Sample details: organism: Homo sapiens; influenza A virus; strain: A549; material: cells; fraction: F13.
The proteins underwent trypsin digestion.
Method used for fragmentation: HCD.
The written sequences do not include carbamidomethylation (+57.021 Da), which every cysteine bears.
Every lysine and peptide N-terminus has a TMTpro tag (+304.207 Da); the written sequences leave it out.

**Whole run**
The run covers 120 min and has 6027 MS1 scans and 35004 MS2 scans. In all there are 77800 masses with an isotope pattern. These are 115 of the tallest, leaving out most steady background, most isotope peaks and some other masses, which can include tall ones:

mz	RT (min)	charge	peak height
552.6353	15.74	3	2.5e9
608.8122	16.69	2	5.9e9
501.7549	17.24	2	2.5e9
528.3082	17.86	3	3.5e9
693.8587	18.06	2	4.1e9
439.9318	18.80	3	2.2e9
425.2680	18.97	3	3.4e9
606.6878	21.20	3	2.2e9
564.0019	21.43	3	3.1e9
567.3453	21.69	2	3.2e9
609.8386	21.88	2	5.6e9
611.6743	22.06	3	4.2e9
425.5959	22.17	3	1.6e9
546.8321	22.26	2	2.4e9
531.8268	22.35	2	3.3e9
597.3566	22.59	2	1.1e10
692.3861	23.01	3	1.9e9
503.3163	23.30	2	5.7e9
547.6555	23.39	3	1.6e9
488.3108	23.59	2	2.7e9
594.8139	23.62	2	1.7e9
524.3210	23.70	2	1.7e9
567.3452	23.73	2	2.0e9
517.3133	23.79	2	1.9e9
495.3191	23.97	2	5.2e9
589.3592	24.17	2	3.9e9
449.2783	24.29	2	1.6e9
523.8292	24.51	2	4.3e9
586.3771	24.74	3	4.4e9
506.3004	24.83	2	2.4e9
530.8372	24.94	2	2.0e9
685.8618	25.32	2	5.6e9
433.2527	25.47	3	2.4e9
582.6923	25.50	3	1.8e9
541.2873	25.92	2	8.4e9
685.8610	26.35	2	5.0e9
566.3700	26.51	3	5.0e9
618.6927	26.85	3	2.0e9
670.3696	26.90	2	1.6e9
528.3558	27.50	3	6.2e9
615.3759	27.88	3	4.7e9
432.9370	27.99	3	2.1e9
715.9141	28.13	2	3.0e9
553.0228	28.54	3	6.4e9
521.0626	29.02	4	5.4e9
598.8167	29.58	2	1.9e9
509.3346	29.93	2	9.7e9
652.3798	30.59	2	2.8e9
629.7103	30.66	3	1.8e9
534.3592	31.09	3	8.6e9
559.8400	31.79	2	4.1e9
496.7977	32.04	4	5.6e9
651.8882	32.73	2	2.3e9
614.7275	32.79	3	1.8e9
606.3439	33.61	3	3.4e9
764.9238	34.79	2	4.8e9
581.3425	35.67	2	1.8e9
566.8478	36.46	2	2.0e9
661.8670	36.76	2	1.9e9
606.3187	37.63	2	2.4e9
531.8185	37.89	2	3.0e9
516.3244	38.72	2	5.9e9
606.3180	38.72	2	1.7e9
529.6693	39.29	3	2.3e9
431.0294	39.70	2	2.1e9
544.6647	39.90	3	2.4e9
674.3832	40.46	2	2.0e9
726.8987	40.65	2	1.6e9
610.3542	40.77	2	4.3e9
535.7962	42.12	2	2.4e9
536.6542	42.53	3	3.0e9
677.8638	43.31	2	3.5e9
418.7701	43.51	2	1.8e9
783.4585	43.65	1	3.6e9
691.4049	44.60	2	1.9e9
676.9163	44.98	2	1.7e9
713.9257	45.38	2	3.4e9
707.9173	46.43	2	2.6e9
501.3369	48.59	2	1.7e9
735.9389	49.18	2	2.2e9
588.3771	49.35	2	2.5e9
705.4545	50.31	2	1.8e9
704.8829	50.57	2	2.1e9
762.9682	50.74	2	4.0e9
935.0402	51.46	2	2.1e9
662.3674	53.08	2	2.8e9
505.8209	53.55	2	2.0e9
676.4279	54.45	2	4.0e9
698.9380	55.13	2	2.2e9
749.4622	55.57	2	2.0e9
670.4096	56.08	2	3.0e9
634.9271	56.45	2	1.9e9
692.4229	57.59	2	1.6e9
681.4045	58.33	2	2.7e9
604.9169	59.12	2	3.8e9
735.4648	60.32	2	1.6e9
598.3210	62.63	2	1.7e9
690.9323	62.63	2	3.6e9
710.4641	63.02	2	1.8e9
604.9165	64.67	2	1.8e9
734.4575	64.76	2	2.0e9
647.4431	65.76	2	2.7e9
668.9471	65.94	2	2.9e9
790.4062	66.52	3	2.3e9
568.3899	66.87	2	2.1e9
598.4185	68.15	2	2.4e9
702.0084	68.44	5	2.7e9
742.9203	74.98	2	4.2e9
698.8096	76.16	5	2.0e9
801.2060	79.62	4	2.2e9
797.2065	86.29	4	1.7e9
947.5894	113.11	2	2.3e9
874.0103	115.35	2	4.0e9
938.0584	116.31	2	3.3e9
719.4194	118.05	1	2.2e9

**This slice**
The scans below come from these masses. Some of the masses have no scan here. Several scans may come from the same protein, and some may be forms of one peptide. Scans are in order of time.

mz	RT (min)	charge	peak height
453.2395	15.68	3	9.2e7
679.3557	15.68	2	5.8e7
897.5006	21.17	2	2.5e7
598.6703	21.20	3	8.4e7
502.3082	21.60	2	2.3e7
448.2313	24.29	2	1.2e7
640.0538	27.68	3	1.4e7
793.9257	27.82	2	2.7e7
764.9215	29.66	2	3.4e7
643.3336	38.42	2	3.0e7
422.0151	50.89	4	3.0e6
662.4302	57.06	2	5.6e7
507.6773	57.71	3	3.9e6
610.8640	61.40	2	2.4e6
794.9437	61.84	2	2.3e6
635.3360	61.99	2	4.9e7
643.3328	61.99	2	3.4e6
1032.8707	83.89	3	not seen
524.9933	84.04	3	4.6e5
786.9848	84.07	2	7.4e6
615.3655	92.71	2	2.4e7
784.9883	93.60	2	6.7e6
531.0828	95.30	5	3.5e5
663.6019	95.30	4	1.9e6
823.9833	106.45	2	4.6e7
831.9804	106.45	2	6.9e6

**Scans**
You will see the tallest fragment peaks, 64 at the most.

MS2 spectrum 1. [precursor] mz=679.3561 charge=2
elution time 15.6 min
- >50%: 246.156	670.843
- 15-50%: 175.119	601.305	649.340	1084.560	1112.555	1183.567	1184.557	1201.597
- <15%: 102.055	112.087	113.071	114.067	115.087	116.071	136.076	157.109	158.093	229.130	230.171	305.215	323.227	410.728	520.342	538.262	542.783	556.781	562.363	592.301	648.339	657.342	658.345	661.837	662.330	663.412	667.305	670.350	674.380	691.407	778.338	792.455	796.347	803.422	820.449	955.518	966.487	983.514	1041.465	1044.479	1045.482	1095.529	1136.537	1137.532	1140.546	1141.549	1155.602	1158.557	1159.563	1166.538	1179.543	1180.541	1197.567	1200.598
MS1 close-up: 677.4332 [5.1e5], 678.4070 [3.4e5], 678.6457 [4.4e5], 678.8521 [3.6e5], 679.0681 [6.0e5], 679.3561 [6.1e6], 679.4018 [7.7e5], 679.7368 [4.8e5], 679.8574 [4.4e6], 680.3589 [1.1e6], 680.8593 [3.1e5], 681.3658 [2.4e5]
Proposed sequence: TREEYEAR [0.99]
Source protein: Tyrosine-protein kinase BAZ1B (BAZ1B, Q9UIG0)
Peaks accounted for: 102.055 = immonium E; 112.087 = immonium R-17; 136.076 = immonium Y; 157.109 = y1-18; 158.093 = y1-17; 175.119 = y1; 229.130 = y2-17; 246.156 = y2; 305.215 = intact tag; 410.728 = b4(2+); 538.262 = y4; 556.781 = b6(2+); 562.363 = b2; 592.301 = b7(2+); 663.412 = a3; 667.305 = y5; 670.350 = precursor-18(2+); 670.843 = precursor-17(2+); 674.380 = b3-17; 691.407 = b3; 778.338 = y6-18; 792.455 = a4; 796.347 = y6; 803.422 = b4-17; 820.449 = b4; 955.518 = a5; 966.487 = b5-17; 983.514 = b5; 1084.560 = a6; 1095.529 = b6-17; 1112.555 = b6

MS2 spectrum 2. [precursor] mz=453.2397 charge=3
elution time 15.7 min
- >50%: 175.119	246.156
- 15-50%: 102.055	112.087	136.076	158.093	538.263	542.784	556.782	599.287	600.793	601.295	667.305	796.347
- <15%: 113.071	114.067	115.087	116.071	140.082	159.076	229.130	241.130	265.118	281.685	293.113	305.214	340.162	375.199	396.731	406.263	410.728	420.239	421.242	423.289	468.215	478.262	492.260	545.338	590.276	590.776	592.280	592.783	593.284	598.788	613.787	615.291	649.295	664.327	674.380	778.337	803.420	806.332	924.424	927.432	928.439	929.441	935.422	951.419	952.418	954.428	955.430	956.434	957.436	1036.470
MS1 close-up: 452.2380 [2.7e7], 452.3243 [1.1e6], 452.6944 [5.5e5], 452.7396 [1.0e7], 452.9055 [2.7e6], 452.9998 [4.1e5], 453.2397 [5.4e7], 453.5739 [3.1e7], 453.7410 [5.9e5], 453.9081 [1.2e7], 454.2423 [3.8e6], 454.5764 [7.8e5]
The same neutral mass as scan 1, at another charge and at about the same time. Recurring here: scan 1's b4(2+), b6(2+), y1, y2, y4, y5 and y6.
Proposed sequence: TREEYEAR [0.99]
Source protein: Tyrosine-protein kinase BAZ1B (BAZ1B, Q9UIG0)
Peaks accounted for: 102.055 = immonium E; 112.087 = immonium R-17; 136.076 = immonium Y; 158.093 = y1-17; 175.119 = y1; 229.130 = y2-17; 246.156 = y2; 265.118 = int EY-28; 281.685 = b2(2+); 293.113 = int EY; 305.214 = intact tag; 375.199 = y3; 406.263 = b1; 410.728 = b4(2+); 468.215 = y7-17(2+); 492.260 = b5(2+); 538.263 = y4; 545.338 = b2-17; 556.782 = b6(2+); 649.295 = y5-18; 667.305 = y5; 674.380 = b3-17; 778.337 = y6-18; 796.347 = y6; 803.420 = b4-17; 935.422 = y7-17

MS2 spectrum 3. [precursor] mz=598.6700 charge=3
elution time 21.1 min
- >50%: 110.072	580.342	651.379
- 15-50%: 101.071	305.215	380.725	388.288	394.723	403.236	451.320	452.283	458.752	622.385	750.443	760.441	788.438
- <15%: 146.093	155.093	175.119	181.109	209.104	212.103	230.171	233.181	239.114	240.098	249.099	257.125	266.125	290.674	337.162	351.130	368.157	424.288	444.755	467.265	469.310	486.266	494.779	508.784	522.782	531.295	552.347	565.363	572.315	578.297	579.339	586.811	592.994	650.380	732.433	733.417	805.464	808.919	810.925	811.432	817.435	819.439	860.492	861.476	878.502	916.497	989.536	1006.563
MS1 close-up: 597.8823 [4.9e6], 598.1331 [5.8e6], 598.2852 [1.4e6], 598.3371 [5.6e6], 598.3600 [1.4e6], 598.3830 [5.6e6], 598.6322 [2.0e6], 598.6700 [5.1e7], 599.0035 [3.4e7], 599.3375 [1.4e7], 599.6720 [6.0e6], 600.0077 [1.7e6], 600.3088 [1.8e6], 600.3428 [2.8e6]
Proposed sequence: FQAHQQQGNK [0.99]
Source protein: Guanine nucleotide-exchange factor SEC12 (PREB, Q9HCU5)
Peaks accounted for: 101.071 = immonium Q; 110.072 = immonium H; 181.109 = int AH-28; 209.104 = int AH; 257.125 = int QQ; 266.125 = int HQ; 305.215 = intact tag; 337.162 = int QAH; 394.723 = b4(2+); 424.288 = a1; 451.320 = y1; 452.283 = b1; 458.752 = b5(2+); 522.782 = b6(2+); 552.347 = a2; 565.363 = y2; 572.315 = y7(2+); 578.297 = b7-17(2+); 580.342 = b2; 586.811 = b7(2+); 592.994 = precursor-17(3+); 622.385 = y3; 651.379 = b3; 732.433 = y4-18; 733.417 = y4-17; 750.443 = y4; 760.441 = a4; 788.438 = b4; 861.476 = y5-17; 878.502 = y5; 916.497 = b5; 989.536 = y6-17; 1006.563 = y6

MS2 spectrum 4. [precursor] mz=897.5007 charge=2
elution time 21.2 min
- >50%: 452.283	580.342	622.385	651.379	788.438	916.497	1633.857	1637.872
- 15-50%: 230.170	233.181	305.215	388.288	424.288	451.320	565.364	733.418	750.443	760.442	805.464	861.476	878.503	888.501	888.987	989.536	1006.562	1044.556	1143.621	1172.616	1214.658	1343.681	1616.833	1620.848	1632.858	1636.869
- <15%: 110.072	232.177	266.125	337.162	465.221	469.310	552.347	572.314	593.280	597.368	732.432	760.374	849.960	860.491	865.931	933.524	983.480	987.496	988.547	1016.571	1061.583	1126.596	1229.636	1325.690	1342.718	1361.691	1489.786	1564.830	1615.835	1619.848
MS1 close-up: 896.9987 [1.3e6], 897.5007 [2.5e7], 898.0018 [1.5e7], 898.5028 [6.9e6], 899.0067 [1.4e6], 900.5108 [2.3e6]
The same neutral mass as scan 3, at another charge and at about the same time. Recurring here: scan 3's b5, y1, y2, y3, y4, y5, y6 and y7(2+).
Proposed sequence: FQAHQQQGNK [0.99]
Source protein: Guanine nucleotide-exchange factor SEC12 (PREB, Q9HCU5)
Peaks accounted for: 110.072 = immonium H; 266.125 = int HQ; 305.215 = intact tag; 337.162 = int QAH; 424.288 = a1; 451.320 = y1; 452.283 = b1; 465.221 = int QAHQ; 552.347 = a2; 565.364 = y2; 572.314 = y7(2+); 580.342 = b2; 622.385 = y3; 651.379 = b3; 732.432 = y4-18; 733.418 = y4-17; 750.443 = y4; 760.442 = a4; 788.438 = b4; 861.476 = y5-17; 878.503 = y5; 888.501 = precursor-18(2+); 888.987 = precursor-17(2+); 916.497 = b5; 989.536 = y6-17; 1006.562 = y6; 1044.556 = b6; 1126.596 = y7-17; 1143.621 = y7; 1172.616 = b7; 1214.658 = y8; 1229.636 = b8; 1342.718 = y9; 1343.681 = b9

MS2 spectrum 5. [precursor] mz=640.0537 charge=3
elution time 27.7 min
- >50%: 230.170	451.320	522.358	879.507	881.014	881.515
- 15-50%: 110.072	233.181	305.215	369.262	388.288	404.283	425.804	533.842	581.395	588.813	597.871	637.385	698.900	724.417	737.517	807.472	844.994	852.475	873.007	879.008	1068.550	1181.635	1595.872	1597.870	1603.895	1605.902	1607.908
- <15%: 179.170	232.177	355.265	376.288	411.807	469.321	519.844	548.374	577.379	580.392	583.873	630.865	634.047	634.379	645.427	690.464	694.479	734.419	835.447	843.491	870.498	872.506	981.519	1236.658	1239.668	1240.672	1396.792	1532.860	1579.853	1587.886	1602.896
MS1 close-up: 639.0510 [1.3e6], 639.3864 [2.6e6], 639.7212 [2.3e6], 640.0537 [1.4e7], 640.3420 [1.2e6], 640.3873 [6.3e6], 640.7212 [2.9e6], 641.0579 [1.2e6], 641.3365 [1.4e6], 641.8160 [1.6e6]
Proposed sequence: KLQSEDSAK [0.45]; else KLQSESDAK [0.10]; else KLSQEDSAK [0.05]
Two adjacent residues could be the other way round.
Source protein: Tyrosine-protein kinase BAZ1B (BAZ1B, Q9UIG0), if the peptide is right
Peaks accounted for under the best match: 305.215 = intact tag; 369.262 = b1(2+); 425.804 = b2(2+); 451.320 = y1; 522.358 = y2; 597.871 = b5(2+); 634.047 = precursor-18(3+); 634.379 = precursor-17(3+); 698.900 = b7(2+); 724.417 = y4; 734.419 = b8(2+); 737.517 = b1; 835.447 = y5-18; 1068.550 = y7; 1181.635 = y8; 1396.792 = b7

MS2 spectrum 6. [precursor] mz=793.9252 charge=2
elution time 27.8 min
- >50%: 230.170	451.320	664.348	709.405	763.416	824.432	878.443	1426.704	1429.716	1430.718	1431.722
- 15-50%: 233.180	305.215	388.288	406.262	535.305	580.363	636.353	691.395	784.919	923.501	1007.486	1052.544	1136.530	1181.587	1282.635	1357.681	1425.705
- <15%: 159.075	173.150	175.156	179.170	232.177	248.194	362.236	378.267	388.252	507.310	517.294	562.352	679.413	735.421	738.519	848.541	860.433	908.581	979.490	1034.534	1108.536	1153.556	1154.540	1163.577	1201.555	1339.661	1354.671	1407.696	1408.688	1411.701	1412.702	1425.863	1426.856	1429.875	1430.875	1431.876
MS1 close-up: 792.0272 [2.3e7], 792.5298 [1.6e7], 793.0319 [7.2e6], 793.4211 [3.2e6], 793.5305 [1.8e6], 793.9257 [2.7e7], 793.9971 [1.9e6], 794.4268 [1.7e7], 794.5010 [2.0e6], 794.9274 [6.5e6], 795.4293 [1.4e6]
Proposed sequence: TEEVDEEK [0.99]
Source protein: Tyrosine-protein kinase BAZ1B (BAZ1B, Q9UIG0)
Peaks accounted for: 305.215 = intact tag; 378.267 = a1; 406.262 = b1; 451.320 = y1; 507.310 = a2; 517.294 = b2-18; 535.305 = b2; 562.352 = y2-18; 580.363 = y2; 636.353 = a3; 664.348 = b3; 691.395 = y3-18; 709.405 = y3; 735.421 = a4; 763.416 = b4; 784.919 = precursor-18(2+); 824.432 = y4; 860.433 = b5-18; 878.443 = b5; 923.501 = y5; 979.490 = a6; 1007.486 = b6; 1034.534 = y6-18; 1052.544 = y6; 1108.536 = a7; 1136.530 = b7; 1163.577 = y7-18; 1181.587 = y7

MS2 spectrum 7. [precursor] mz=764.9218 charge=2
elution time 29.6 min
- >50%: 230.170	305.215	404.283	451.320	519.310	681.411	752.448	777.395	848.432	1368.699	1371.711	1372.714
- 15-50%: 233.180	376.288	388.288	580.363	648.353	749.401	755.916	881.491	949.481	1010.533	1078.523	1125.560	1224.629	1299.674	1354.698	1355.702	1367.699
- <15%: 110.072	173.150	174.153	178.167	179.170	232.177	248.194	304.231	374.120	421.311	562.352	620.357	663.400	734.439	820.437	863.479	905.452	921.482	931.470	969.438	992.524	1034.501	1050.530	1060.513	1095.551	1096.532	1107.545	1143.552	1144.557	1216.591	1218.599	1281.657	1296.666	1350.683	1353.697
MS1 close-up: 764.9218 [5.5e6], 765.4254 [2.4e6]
Proposed sequence: VDEEATEK [0.99]
Source protein: Tyrosine-protein kinase BAZ1B (BAZ1B, Q9UIG0)
Peaks accounted for: 305.215 = intact tag; 374.120 = int DEE; 376.288 = a1; 404.283 = b1; 451.320 = y1; 519.310 = b2; 562.352 = y2-18; 580.363 = y2; 620.357 = a3; 648.353 = b3; 663.400 = y3-18; 681.411 = y3; 734.439 = y4-18; 749.401 = a4; 752.448 = y4; 755.916 = precursor-18(2+); 777.395 = b4; 820.437 = a5; 848.432 = b5; 863.479 = y5-18; 881.491 = y5; 921.482 = a6; 931.470 = b6-18; 949.481 = b6; 992.524 = y6-18; 1010.533 = y6; 1050.530 = a7; 1060.513 = b7-18; 1078.523 = b7; 1107.545 = y7-18; 1125.560 = y7

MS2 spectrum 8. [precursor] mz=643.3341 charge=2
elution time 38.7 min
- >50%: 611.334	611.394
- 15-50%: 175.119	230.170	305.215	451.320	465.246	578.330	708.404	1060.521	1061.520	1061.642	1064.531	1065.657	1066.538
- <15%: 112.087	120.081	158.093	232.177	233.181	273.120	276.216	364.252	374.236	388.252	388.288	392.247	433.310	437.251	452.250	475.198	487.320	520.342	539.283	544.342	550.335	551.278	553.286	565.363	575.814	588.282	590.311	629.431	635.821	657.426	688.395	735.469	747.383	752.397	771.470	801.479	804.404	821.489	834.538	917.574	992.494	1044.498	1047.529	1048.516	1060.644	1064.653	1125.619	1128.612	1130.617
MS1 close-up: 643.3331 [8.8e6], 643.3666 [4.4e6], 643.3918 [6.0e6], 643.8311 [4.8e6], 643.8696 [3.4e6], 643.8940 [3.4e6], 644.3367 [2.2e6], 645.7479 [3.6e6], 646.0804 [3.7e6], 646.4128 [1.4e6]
Proposed sequence: SM[Oxidation]VNLMDR [0.90]
Source protein: Calpain-1 catalytic subunit (CAPN1, P07384)
Peaks accounted for: 112.087 = immonium R-17; 158.093 = y1-17; 175.119 = y1; 273.120 = y2-17; 305.215 = intact tag; 364.252 = a1; 392.247 = b1; 539.283 = b2; 611.334 = precursor-64(2+); 688.395 = b4-64; 747.383 = y6; 752.397 = b4; 801.479 = b5-64

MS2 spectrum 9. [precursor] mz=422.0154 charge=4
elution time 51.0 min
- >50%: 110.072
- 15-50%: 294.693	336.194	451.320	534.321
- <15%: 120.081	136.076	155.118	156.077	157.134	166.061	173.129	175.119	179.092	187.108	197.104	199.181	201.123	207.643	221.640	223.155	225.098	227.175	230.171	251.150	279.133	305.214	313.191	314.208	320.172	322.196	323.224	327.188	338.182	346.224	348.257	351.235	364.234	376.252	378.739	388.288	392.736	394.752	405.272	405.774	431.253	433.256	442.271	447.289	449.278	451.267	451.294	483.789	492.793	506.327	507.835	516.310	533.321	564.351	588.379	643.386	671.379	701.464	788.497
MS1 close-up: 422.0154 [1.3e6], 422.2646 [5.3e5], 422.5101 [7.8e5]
Proposed sequence: AASHLLSIHK [0.99]
Source protein: Gem-associated protein 5 (GEMIN5, Q8TEQ6)
Peaks accounted for: 110.072 = immonium H; 173.129 = int LS-28; 197.104 = int SH-28; 199.181 = int LL-28; 201.123 = int LS; 223.155 = int HL-28; 225.098 = int SH; 227.175 = int LL; 251.150 = int HL; 294.693 = y2(2+); 305.214 = intact tag; 314.208 = int LLS; 320.172 = int SHL-18; 327.188 = b4-18(2+); 336.194 = b4(2+); 338.182 = int SHL; 348.257 = a1; 351.235 = y3(2+); 364.234 = int HLL; 376.252 = b1; 392.736 = b5(2+); 394.752 = y4(2+); 447.289 = b2; 449.278 = b6(2+); 451.267 = int SHLL; 451.294 = y5(2+); 451.320 = y1; 483.789 = b7-18(2+); 492.793 = b7(2+); 506.327 = a3; 507.835 = y6(2+); 516.310 = b3-18; 534.321 = b3; 588.379 = y2; 643.386 = a4; 671.379 = b4; 701.464 = y3; 788.497 = y4

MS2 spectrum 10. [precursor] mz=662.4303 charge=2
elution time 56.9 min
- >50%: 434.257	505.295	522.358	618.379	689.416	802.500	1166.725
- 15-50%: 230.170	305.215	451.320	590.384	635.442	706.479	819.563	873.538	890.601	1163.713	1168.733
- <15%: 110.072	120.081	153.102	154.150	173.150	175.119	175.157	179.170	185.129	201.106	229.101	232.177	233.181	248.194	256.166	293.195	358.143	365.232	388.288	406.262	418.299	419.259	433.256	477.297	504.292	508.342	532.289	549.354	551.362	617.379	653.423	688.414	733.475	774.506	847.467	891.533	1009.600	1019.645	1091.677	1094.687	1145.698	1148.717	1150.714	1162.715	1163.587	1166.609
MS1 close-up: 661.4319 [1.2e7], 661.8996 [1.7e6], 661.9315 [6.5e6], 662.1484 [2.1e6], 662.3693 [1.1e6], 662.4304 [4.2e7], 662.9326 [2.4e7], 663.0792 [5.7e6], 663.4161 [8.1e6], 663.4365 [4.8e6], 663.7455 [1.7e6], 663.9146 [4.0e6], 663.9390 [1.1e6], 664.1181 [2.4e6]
Proposed sequence: EAIAIAK [0.99]
Source protein: Gem-associated protein 5 (GEMIN5, Q8TEQ6)
Peaks accounted for: 185.129 = int AI; 256.166 = int AIA; 305.215 = intact tag; 406.262 = a1; 434.257 = b1; 451.320 = y1; 477.297 = a2; 505.295 = b2; 522.358 = y2; 590.384 = a3; 618.379 = b3; 635.442 = y3; 653.423 = precursor-18(2+); 689.416 = b4; 706.479 = y4; 774.506 = a5; 802.500 = b5; 819.563 = y5; 873.538 = b6; 890.601 = y6

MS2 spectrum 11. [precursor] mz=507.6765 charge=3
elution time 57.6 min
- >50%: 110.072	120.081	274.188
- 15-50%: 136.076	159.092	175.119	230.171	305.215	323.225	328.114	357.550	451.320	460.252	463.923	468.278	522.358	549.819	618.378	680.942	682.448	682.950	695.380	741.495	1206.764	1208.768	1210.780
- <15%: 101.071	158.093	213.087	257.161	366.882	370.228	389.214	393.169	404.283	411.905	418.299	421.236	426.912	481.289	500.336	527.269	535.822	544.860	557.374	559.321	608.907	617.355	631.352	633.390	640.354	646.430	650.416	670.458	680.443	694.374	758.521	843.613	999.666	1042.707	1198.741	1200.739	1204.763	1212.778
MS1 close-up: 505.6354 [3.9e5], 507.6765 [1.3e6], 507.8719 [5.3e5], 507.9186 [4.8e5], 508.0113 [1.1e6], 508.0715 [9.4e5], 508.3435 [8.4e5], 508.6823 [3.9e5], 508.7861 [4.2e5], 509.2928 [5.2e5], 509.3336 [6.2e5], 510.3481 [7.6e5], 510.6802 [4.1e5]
Proposed sequence: RLLAIQAK [0.90]
Source protein: Tyrosine-protein kinase BAZ1B (BAZ1B, Q9UIG0)
Peaks accounted for: 101.071 = immonium Q; 305.215 = intact tag; 451.320 = y1; 500.336 = b6(2+); 522.358 = y2; 557.374 = b2-17; 633.390 = y3-17; 650.416 = y3; 670.458 = b3-17; 741.495 = b4-17; 758.521 = b4; 999.666 = b6

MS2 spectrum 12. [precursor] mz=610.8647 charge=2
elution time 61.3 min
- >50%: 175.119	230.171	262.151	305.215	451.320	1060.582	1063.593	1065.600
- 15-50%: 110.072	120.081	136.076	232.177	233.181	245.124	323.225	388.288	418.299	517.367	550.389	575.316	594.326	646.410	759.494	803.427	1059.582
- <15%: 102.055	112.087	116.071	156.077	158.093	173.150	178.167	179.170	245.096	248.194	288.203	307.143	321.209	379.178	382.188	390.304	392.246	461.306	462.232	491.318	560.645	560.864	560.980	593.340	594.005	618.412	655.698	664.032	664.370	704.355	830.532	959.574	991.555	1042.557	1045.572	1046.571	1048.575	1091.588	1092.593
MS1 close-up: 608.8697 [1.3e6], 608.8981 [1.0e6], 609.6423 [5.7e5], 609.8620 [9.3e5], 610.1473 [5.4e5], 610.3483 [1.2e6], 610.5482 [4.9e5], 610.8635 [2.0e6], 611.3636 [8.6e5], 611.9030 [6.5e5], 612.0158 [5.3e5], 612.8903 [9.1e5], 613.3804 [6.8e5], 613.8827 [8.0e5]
Proposed sequence: LVEIAESR [0.99]
Source protein: DNA repair protein RAD51 homolog 2 (RAD51B, O15315)
Peaks accounted for: 102.055 = immonium E; 112.087 = immonium R-17; 158.093 = y1-17; 175.119 = y1; 245.124 = y2-17; 262.151 = y2; 305.215 = intact tag; 390.304 = a1; 418.299 = b1; 462.232 = y4; 517.367 = b2; 575.316 = y5; 618.412 = a3; 646.410 = b3; 704.355 = y6; 759.494 = b4; 803.427 = y7; 830.532 = b5; 959.574 = b6

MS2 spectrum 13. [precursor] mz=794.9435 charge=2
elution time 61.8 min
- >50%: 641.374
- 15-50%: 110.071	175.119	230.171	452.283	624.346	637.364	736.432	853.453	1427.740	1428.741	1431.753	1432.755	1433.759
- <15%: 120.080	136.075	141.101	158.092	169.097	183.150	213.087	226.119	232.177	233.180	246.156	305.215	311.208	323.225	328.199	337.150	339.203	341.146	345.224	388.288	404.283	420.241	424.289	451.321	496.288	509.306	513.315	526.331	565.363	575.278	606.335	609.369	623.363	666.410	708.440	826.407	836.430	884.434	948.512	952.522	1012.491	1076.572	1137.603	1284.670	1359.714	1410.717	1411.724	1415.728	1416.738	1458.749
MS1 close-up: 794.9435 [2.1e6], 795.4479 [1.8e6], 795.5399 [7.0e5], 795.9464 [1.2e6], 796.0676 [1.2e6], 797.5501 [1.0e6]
Proposed sequence: FGQVPDQPAGLR [0.99]
Source protein: Guanine nucleotide-exchange factor SEC12 (PREB, Q9HCU5)
Peaks accounted for: 120.080 = immonium F; 141.101 = int PA-28; 158.092 = y1-17; 169.097 = int PA; 175.119 = y1; 213.087 = int PD; 226.119 = int QP; 305.215 = intact tag; 328.199 = y3-17; 339.203 = int PAGL; 341.146 = int PDQ; 345.224 = y3; 424.289 = a1; 452.283 = b1; 496.288 = y5-17; 509.306 = b2; 513.315 = y5; 609.369 = a3; 624.346 = y6-17; 637.364 = b3; 641.374 = y6; 708.440 = a4; 736.432 = b4; 836.430 = y8-17; 853.453 = y8; 948.512 = b6; 952.522 = y9; 1076.572 = b7; 1137.603 = y11

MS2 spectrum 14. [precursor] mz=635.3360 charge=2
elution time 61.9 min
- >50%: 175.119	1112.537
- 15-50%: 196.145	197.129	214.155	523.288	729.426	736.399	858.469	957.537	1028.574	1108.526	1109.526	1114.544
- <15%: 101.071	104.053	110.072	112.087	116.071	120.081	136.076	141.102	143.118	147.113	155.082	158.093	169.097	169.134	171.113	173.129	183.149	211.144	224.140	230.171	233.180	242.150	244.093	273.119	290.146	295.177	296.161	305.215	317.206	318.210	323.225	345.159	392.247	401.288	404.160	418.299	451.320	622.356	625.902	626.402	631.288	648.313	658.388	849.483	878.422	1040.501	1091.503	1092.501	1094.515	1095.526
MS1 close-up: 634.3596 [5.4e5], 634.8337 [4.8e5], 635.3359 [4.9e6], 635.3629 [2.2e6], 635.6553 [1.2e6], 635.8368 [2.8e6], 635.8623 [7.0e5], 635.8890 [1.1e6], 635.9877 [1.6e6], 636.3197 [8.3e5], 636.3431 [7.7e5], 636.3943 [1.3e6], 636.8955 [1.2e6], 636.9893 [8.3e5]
Compared with scan 8, this peptide measures about 16.00 Da lighter. The peaks in common include that scan's b1 and y1. Shifted by that mass: scan 8's b2 to 523.288, b4 to 736.399.
Proposed sequence: SMVNLMDR [0.99]
Source protein: Calpain-1 catalytic subunit (CAPN1, P07384)
Peaks accounted for: 104.053 = immonium M; 112.087 = immonium R-17; 158.093 = y1-17; 175.119 = y1; 273.119 = y2-17; 290.146 = y2; 305.215 = intact tag; 345.159 = int MVN; 392.247 = b1; 404.160 = y3-17; 523.288 = b2; 622.356 = b3; 631.288 = y5-17; 648.313 = y5; 736.399 = b4; 849.483 = b5; 878.422 = y7

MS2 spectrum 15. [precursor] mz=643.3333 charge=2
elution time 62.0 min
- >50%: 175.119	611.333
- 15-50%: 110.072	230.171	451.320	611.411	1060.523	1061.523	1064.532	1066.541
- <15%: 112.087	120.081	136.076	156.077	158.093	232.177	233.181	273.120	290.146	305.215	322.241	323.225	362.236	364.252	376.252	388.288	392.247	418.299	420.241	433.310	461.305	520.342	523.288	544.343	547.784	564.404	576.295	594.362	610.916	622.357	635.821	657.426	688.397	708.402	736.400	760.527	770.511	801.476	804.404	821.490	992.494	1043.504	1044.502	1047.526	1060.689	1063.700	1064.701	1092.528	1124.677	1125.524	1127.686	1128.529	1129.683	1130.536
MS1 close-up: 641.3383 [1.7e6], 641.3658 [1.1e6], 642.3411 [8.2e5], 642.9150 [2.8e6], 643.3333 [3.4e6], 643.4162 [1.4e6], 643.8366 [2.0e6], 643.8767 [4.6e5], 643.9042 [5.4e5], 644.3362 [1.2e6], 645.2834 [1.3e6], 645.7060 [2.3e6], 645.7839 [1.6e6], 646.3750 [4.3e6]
Relative to scan 14, the neutral mass is about 15.99 Da heavier. The peaks in common include that scan's b1, b2, b3, b4, y1 and y2.
Proposed sequence: SMVNLM[Oxidation]DR [0.99]
Source protein: Calpain-1 catalytic subunit (CAPN1, P07384)
Peaks accounted for: 112.087 = immonium R-17; 158.093 = y1-17; 175.119 = y1; 273.120 = y2-17; 290.146 = y2; 305.215 = intact tag; 364.252 = a1; 392.247 = b1; 523.288 = b2; 594.362 = a3; 611.333 = precursor-64(2+); 622.357 = b3; 708.402 = a4; 736.400 = b4

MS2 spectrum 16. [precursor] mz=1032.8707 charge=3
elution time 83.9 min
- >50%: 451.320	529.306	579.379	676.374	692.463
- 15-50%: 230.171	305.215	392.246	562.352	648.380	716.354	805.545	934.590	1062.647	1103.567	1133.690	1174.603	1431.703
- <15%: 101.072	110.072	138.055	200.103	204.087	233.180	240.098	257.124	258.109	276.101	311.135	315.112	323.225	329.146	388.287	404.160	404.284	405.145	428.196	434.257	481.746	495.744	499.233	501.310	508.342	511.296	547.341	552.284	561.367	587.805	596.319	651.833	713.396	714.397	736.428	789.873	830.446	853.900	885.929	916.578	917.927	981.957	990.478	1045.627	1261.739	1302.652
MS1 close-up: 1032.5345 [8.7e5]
Proposed sequence: SHFPGCLAQEM[Oxidation]QQQAQELLQK as its M+1 isotope [0.99]
Source protein: Gem-associated protein 5 (GEMIN5, Q8TEQ6)
Peaks accounted for: 101.072 = immonium Q; 110.072 = immonium H; 200.103 = int AQ; 240.098 = int QE-18; 257.124 = int QQ; 258.109 = int QE; 276.101 = int M[Oxidation]Q; 305.215 = intact tag; 311.135 = int AQE-18; 315.112 = int PGC; 329.146 = int AQE; 392.246 = b1; 404.160 = int M[Oxidation]QQ; 405.145 = int QEM[Oxidation]; 428.196 = int PGCL; 451.320 = y1; 495.744 = b6(2+); 499.233 = int PGCLA; 501.310 = a2; 511.296 = b2-18; 529.306 = b2; 552.284 = b7(2+); 561.367 = y2-18; 562.352 = y2-17; 579.379 = y2; 587.805 = b8(2+); 648.380 = a3; 651.833 = b9(2+); 676.374 = b3; 692.463 = y3; 716.354 = b10(2+); 789.873 = b11(2+); 805.545 = y4; 830.446 = b5; 853.900 = b12(2+); 916.578 = y5-18; 917.927 = b13(2+); 934.590 = y5; 981.957 = b14(2+); 990.478 = b6; 1045.627 = y6-17; 1062.647 = y6; 1103.567 = b7; 1133.690 = y7; 1174.603 = b8; 1261.739 = y8; 1302.652 = b9; 1431.703 = b10

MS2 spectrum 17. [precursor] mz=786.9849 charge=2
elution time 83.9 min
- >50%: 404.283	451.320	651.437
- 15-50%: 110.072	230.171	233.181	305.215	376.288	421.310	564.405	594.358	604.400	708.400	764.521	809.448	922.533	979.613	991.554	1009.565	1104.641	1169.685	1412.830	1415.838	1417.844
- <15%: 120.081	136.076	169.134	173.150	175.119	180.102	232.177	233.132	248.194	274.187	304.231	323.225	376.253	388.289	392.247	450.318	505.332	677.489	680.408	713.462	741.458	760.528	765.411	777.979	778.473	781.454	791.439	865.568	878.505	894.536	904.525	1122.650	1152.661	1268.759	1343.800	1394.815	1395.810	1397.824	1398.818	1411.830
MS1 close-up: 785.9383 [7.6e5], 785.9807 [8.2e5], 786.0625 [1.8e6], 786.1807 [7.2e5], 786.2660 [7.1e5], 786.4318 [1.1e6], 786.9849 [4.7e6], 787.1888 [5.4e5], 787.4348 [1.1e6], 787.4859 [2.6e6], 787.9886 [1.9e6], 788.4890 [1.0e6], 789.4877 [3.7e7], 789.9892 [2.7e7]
Proposed sequence: VW[Trp->Kynurenin]NTLSIK [0.90]
Source protein: Gem-associated protein 5 (GEMIN5, Q8TEQ6)
Peaks accounted for: 305.215 = intact tag; 376.288 = a1; 404.283 = b1; 451.320 = y1; 564.405 = y2; 594.358 = b2; 651.437 = y3; 680.408 = a3; 708.400 = b3; 764.521 = y4; 777.979 = precursor-18(2+); 778.473 = precursor-17(2+); 781.454 = a4; 791.439 = b4-18; 809.448 = b4; 865.568 = y5; 894.536 = a5; 904.525 = b5-18; 922.533 = b5; 979.613 = y6; 991.554 = b6-18; 1009.565 = b6; 1104.641 = b7-18; 1122.650 = b7; 1152.661 = y7-17; 1169.685 = y7

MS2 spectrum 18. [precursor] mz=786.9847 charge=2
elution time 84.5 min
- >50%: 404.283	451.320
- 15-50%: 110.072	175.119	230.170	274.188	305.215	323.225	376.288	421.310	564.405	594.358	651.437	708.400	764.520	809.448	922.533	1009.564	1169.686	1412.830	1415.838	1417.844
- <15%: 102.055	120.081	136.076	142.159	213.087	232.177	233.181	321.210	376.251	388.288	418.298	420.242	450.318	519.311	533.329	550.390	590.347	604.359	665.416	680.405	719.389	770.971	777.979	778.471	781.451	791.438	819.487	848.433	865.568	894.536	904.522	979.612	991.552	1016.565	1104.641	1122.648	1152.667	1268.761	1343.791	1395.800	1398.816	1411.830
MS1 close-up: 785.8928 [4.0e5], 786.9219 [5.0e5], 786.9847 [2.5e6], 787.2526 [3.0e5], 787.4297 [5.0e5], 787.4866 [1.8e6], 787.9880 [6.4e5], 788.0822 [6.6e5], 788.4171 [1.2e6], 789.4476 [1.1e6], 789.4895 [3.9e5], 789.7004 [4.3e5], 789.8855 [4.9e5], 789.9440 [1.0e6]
Same precursor as scan 17. Shared peaks include scan 17's b7, y1, y2, y3, y4, y5, y6 and y7.
Proposed sequence: VW[Trp->Kynurenin]NTLSIK [0.90]
Source protein: Gem-associated protein 5 (GEMIN5, Q8TEQ6)
Peaks accounted for: 305.215 = intact tag; 376.288 = a1; 404.283 = b1; 451.320 = y1; 564.405 = y2; 594.358 = b2; 651.437 = y3; 680.405 = a3; 708.400 = b3; 764.520 = y4; 777.979 = precursor-18(2+); 778.471 = precursor-17(2+); 781.451 = a4; 791.438 = b4-18; 809.448 = b4; 865.568 = y5; 894.536 = a5; 904.522 = b5-18; 922.533 = b5; 979.612 = y6; 991.552 = b6-18; 1009.564 = b6; 1104.641 = b7-18; 1122.648 = b7; 1152.667 = y7-17; 1169.686 = y7

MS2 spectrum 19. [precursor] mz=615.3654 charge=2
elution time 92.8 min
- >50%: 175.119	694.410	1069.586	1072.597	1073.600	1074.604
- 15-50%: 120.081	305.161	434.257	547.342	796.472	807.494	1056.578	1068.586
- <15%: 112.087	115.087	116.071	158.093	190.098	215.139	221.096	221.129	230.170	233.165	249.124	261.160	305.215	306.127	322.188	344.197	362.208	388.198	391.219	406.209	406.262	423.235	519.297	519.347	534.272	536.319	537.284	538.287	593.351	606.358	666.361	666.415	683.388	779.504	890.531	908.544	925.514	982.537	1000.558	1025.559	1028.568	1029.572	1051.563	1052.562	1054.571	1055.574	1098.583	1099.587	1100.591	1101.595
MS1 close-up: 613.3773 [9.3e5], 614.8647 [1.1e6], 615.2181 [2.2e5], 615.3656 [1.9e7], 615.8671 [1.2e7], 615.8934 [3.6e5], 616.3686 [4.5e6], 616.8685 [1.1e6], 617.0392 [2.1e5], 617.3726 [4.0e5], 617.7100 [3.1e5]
Proposed sequence: EIFITFR [0.99]
Source protein: DnaJ homolog subfamily A member 3, mitochondrial (DNAJA3, Q96EY1)
Peaks accounted for: 112.087 = immonium R-17; 120.081 = immonium F; 158.093 = y1-17; 175.119 = y1; 215.139 = int IT; 221.129 = int TF-28; 233.165 = int IF-28; 249.124 = int TF; 261.160 = int IF; 305.161 = y2-17; 305.215 = intact tag; 322.188 = y2; 344.197 = int FIT-18; 362.208 = int FIT; 406.209 = y3-17; 406.262 = a1; 423.235 = y3; 434.257 = b1; 519.297 = y4-17; 519.347 = a2; 536.319 = y4; 547.342 = b2; 606.358 = precursor-18(2+); 666.361 = y5-17; 666.415 = a3; 683.388 = y5; 694.410 = b3; 779.504 = a4; 796.472 = y6; 807.494 = b4; 890.531 = b5-18; 908.544 = b5

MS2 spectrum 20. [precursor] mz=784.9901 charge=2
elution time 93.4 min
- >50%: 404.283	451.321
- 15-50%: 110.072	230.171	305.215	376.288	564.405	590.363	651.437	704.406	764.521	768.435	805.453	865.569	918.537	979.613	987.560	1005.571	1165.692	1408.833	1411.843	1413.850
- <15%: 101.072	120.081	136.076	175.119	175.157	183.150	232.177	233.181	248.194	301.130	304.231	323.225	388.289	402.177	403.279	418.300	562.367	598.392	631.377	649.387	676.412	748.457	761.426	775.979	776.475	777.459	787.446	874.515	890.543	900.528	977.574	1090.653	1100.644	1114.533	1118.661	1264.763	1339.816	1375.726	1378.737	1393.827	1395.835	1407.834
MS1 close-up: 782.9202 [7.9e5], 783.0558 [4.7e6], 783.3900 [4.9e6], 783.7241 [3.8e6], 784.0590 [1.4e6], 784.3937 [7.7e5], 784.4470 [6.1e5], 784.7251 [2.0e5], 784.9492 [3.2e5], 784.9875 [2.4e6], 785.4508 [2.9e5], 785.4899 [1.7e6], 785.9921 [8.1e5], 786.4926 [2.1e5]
Relative to scan 18, the neutral mass is about 3.99 Da lighter. Shared peaks include scan 18's b1, y1, y2, y3, y4, y5 and y6. Shifted by that mass: scan 18's b2 to 590.363, b3 to 704.406, b4 to 805.453, b5 to 918.537, b6 to 1005.571.
Proposed sequence: VWNTLSIK [0.99]
Source protein: Gem-associated protein 5 (GEMIN5, Q8TEQ6)
Peaks accounted for: 301.130 = int WN; 305.215 = intact tag; 376.288 = a1; 402.177 = int WNT; 404.283 = b1; 451.321 = y1; 562.367 = a2; 564.405 = y2; 590.363 = b2; 651.437 = y3; 676.412 = a3; 704.406 = b3; 764.521 = y4; 775.979 = precursor-18(2+); 776.475 = precursor-17(2+); 777.459 = a4; 787.446 = b4-18; 805.453 = b4; 865.569 = y5; 890.543 = a5; 900.528 = b5-18; 918.537 = b5; 977.574 = a6; 979.613 = y6; 987.560 = b6-18; 1005.571 = b6; 1090.653 = a7; 1100.644 = b7-18; 1118.661 = b7; 1165.692 = y7

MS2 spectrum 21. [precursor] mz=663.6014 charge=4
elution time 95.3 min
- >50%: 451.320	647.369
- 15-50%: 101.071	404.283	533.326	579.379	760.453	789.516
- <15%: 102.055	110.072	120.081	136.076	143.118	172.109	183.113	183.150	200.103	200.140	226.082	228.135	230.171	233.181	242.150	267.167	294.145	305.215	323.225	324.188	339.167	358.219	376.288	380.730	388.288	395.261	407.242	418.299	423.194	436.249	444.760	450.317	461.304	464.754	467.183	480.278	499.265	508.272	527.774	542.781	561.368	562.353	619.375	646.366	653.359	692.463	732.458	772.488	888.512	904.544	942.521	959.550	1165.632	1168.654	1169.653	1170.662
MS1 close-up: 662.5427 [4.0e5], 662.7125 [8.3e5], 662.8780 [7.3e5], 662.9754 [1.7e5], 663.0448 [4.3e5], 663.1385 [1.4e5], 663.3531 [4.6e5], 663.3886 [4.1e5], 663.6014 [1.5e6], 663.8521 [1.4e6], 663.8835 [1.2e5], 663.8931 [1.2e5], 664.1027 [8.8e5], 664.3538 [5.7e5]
Proposed sequence: VENLQAVQTDFSSDPLQK and an aluminium ion in place of three protons (+23.958 Da), position not fixed by the fragments [0.90]
Source protein: Guanine nucleotide-exchange factor SEC12 (PREB, Q9HCU5)
Peaks accounted for: 101.071 = immonium Q; 102.055 = immonium E; 120.081 = immonium F; 172.109 = int QA-28; 200.103 = int QA; 200.140 = int NL-28; 228.135 = int NL; 242.150 = int LQ; 305.215 = intact tag; 376.288 = a1; 395.261 = y4(2+); 404.283 = b1; 451.320 = y1; 464.754 = y5(2+); 499.265 = y6-18(2+); 508.272 = y6(2+); 533.326 = b2; 542.781 = y7-18(2+); 561.368 = y2-18; 562.353 = y2-17; 579.379 = y2; 619.375 = a3; 647.369 = b3; 692.463 = y3; 732.458 = a4; 760.453 = b4; 772.488 = y4-17; 789.516 = y4; 888.512 = b5; 942.521 = b6-17; 959.550 = b6; 1169.653 = b8-17; 1170.662 = b8-17 iso1

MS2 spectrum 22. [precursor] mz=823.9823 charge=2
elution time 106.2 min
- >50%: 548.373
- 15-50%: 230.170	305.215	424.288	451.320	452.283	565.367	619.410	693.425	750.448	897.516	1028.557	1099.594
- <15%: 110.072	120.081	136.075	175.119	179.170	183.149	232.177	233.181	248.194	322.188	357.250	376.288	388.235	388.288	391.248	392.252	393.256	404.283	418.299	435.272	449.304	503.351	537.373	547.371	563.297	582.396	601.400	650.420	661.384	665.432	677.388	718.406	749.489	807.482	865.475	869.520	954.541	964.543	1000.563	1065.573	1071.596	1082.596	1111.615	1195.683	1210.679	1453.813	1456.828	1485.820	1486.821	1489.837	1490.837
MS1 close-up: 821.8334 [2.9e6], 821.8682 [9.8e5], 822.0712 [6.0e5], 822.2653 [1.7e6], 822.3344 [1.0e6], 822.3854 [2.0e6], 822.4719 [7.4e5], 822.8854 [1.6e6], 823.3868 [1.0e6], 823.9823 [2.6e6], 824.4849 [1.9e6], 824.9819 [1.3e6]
Proposed sequence: FLQGFMAPK [0.99]
Source protein: Tyrosine-protein kinase BAZ1B (BAZ1B, Q9UIG0)
Peaks accounted for: 120.081 = immonium F; 305.215 = intact tag; 424.288 = a1; 451.320 = y1; 452.283 = b1; 537.373 = a2; 548.373 = y2; 565.367 = b2; 601.400 = y3-18; 619.410 = y3; 665.432 = a3; 693.425 = b3; 750.448 = b4; 869.520 = a5; 897.516 = b5; 954.541 = y6; 1000.563 = a6; 1028.557 = b6; 1065.573 = y7-17; 1071.596 = a7; 1082.596 = y7; 1099.594 = b7; 1195.683 = y8

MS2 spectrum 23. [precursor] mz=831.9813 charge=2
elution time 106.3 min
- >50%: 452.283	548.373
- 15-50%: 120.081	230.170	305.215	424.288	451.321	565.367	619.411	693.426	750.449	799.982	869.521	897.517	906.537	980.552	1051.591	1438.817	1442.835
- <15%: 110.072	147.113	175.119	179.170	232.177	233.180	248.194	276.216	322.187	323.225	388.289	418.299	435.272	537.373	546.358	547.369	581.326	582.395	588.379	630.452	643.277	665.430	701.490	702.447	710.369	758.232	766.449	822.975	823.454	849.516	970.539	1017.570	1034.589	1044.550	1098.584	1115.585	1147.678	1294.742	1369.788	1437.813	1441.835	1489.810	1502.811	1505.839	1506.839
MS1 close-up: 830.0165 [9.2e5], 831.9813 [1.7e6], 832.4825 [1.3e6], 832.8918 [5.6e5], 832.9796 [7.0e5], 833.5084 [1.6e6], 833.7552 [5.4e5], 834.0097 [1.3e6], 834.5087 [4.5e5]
Against scan 22, the neutral mass is about 16.00 Da heavier. The peaks in common include that scan's b1, b2, b3, b4, b5, y1, y2 and y3. Moved by the same mass: scan 22's b6 to 1044.550, b7 to 1115.585, y6 to 970.539.
Proposed sequence: FLQGFM[Oxidation]APK [0.99]
Source protein: Tyrosine-protein kinase BAZ1B (BAZ1B, Q9UIG0)
Peaks accounted for: 120.081 = immonium F; 305.215 = intact tag; 424.288 = a1; 451.321 = y1; 452.283 = b1; 537.373 = a2; 548.373 = y2; 565.367 = b2; 619.411 = y3; 665.430 = a3; 693.426 = b3; 702.447 = y4-64; 750.449 = b4; 766.449 = y4; 799.982 = precursor-64(2+); 822.975 = precursor-18(2+); 849.516 = y5-64; 869.521 = a5; 897.517 = b5; 906.537 = y6-64; 970.539 = y6; 980.552 = b6-64; 1034.589 = y7-64; 1044.550 = b6; 1051.591 = b7-64; 1115.585 = b7; 1147.678 = y8-64

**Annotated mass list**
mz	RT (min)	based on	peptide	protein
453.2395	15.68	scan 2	TREEYEAR	BAZ1B
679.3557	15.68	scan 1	TREEYEAR	BAZ1B
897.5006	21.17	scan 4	FQAHQQQGNK	PREB
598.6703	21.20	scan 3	FQAHQQQGNK	PREB
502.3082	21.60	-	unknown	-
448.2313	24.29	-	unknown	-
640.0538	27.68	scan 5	KLQSEDSAK (only a guess)	BAZ1B, if the peptide is right
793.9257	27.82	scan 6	TEEVDEEK	BAZ1B
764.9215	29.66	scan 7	VDEEATEK	BAZ1B
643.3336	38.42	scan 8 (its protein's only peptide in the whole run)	SM[Oxidation]VNLMDR	CAPN1 (rests on one peptide)
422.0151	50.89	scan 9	AASHLLSIHK	GEMIN5
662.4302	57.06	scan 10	EAIAIAK	GEMIN5
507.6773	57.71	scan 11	RLLAIQAK	BAZ1B
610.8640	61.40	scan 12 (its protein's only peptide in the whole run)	LVEIAESR	RAD51B (rests on one peptide)
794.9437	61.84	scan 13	FGQVPDQPAGLR	PREB
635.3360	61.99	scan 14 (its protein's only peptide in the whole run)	SMVNLMDR	CAPN1 (rests on one peptide)
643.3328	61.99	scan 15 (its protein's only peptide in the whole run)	SMVNLM[Oxidation]DR	CAPN1 (rests on one peptide)
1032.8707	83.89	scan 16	SHFPGCLAQEM[Oxidation]QQQAQELLQK as its M+1 isotope	GEMIN5
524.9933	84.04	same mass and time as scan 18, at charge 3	VW[Trp->Kynurenin]NTLSIK	GEMIN5
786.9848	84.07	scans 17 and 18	VW[Trp->Kynurenin]NTLSIK	GEMIN5
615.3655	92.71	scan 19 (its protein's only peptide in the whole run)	EIFITFR	DNAJA3 (rests on one peptide)
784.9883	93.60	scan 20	VWNTLSIK	GEMIN5
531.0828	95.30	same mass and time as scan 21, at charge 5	VENLQAVQTDFSSDPLQK plus an aluminium ion in place of three protons (+23.958 Da), site not determined	PREB
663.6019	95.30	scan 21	VENLQAVQTDFSSDPLQK and an aluminium ion in place of three protons (+23.958 Da), position not fixed by the fragments	PREB
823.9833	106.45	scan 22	FLQGFMAPK	BAZ1B
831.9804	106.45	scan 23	FLQGFM[Oxidation]APK	BAZ1B

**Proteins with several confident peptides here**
- Scans 1, 2, 6, 7, 11, 22 and 23: 5 peptides of Tyrosine-protein kinase BAZ1B (BAZ1B, Q9UIG0). These scans cover residues 34-41, 143-150, 846-853, 1108-1116 and 1130-1137 of its 1483 residues. Scan 5 may belong here too.
- Scans 3, 4, 13 and 21: 3 peptides of Guanine nucleotide-exchange factor SEC12 (PREB, Q9HCU5). These scans cover residues 95-104, 141-158 and 252-263 of its 417 residues.
- Scans 9, 10, 16, 17, 18 and 20: 4 peptides of Gem-associated protein 5 (GEMIN5, Q8TEQ6). These scans cover residues 406-413, 981-990, 1006-1012 and 1472-1492 of its 1508 residues.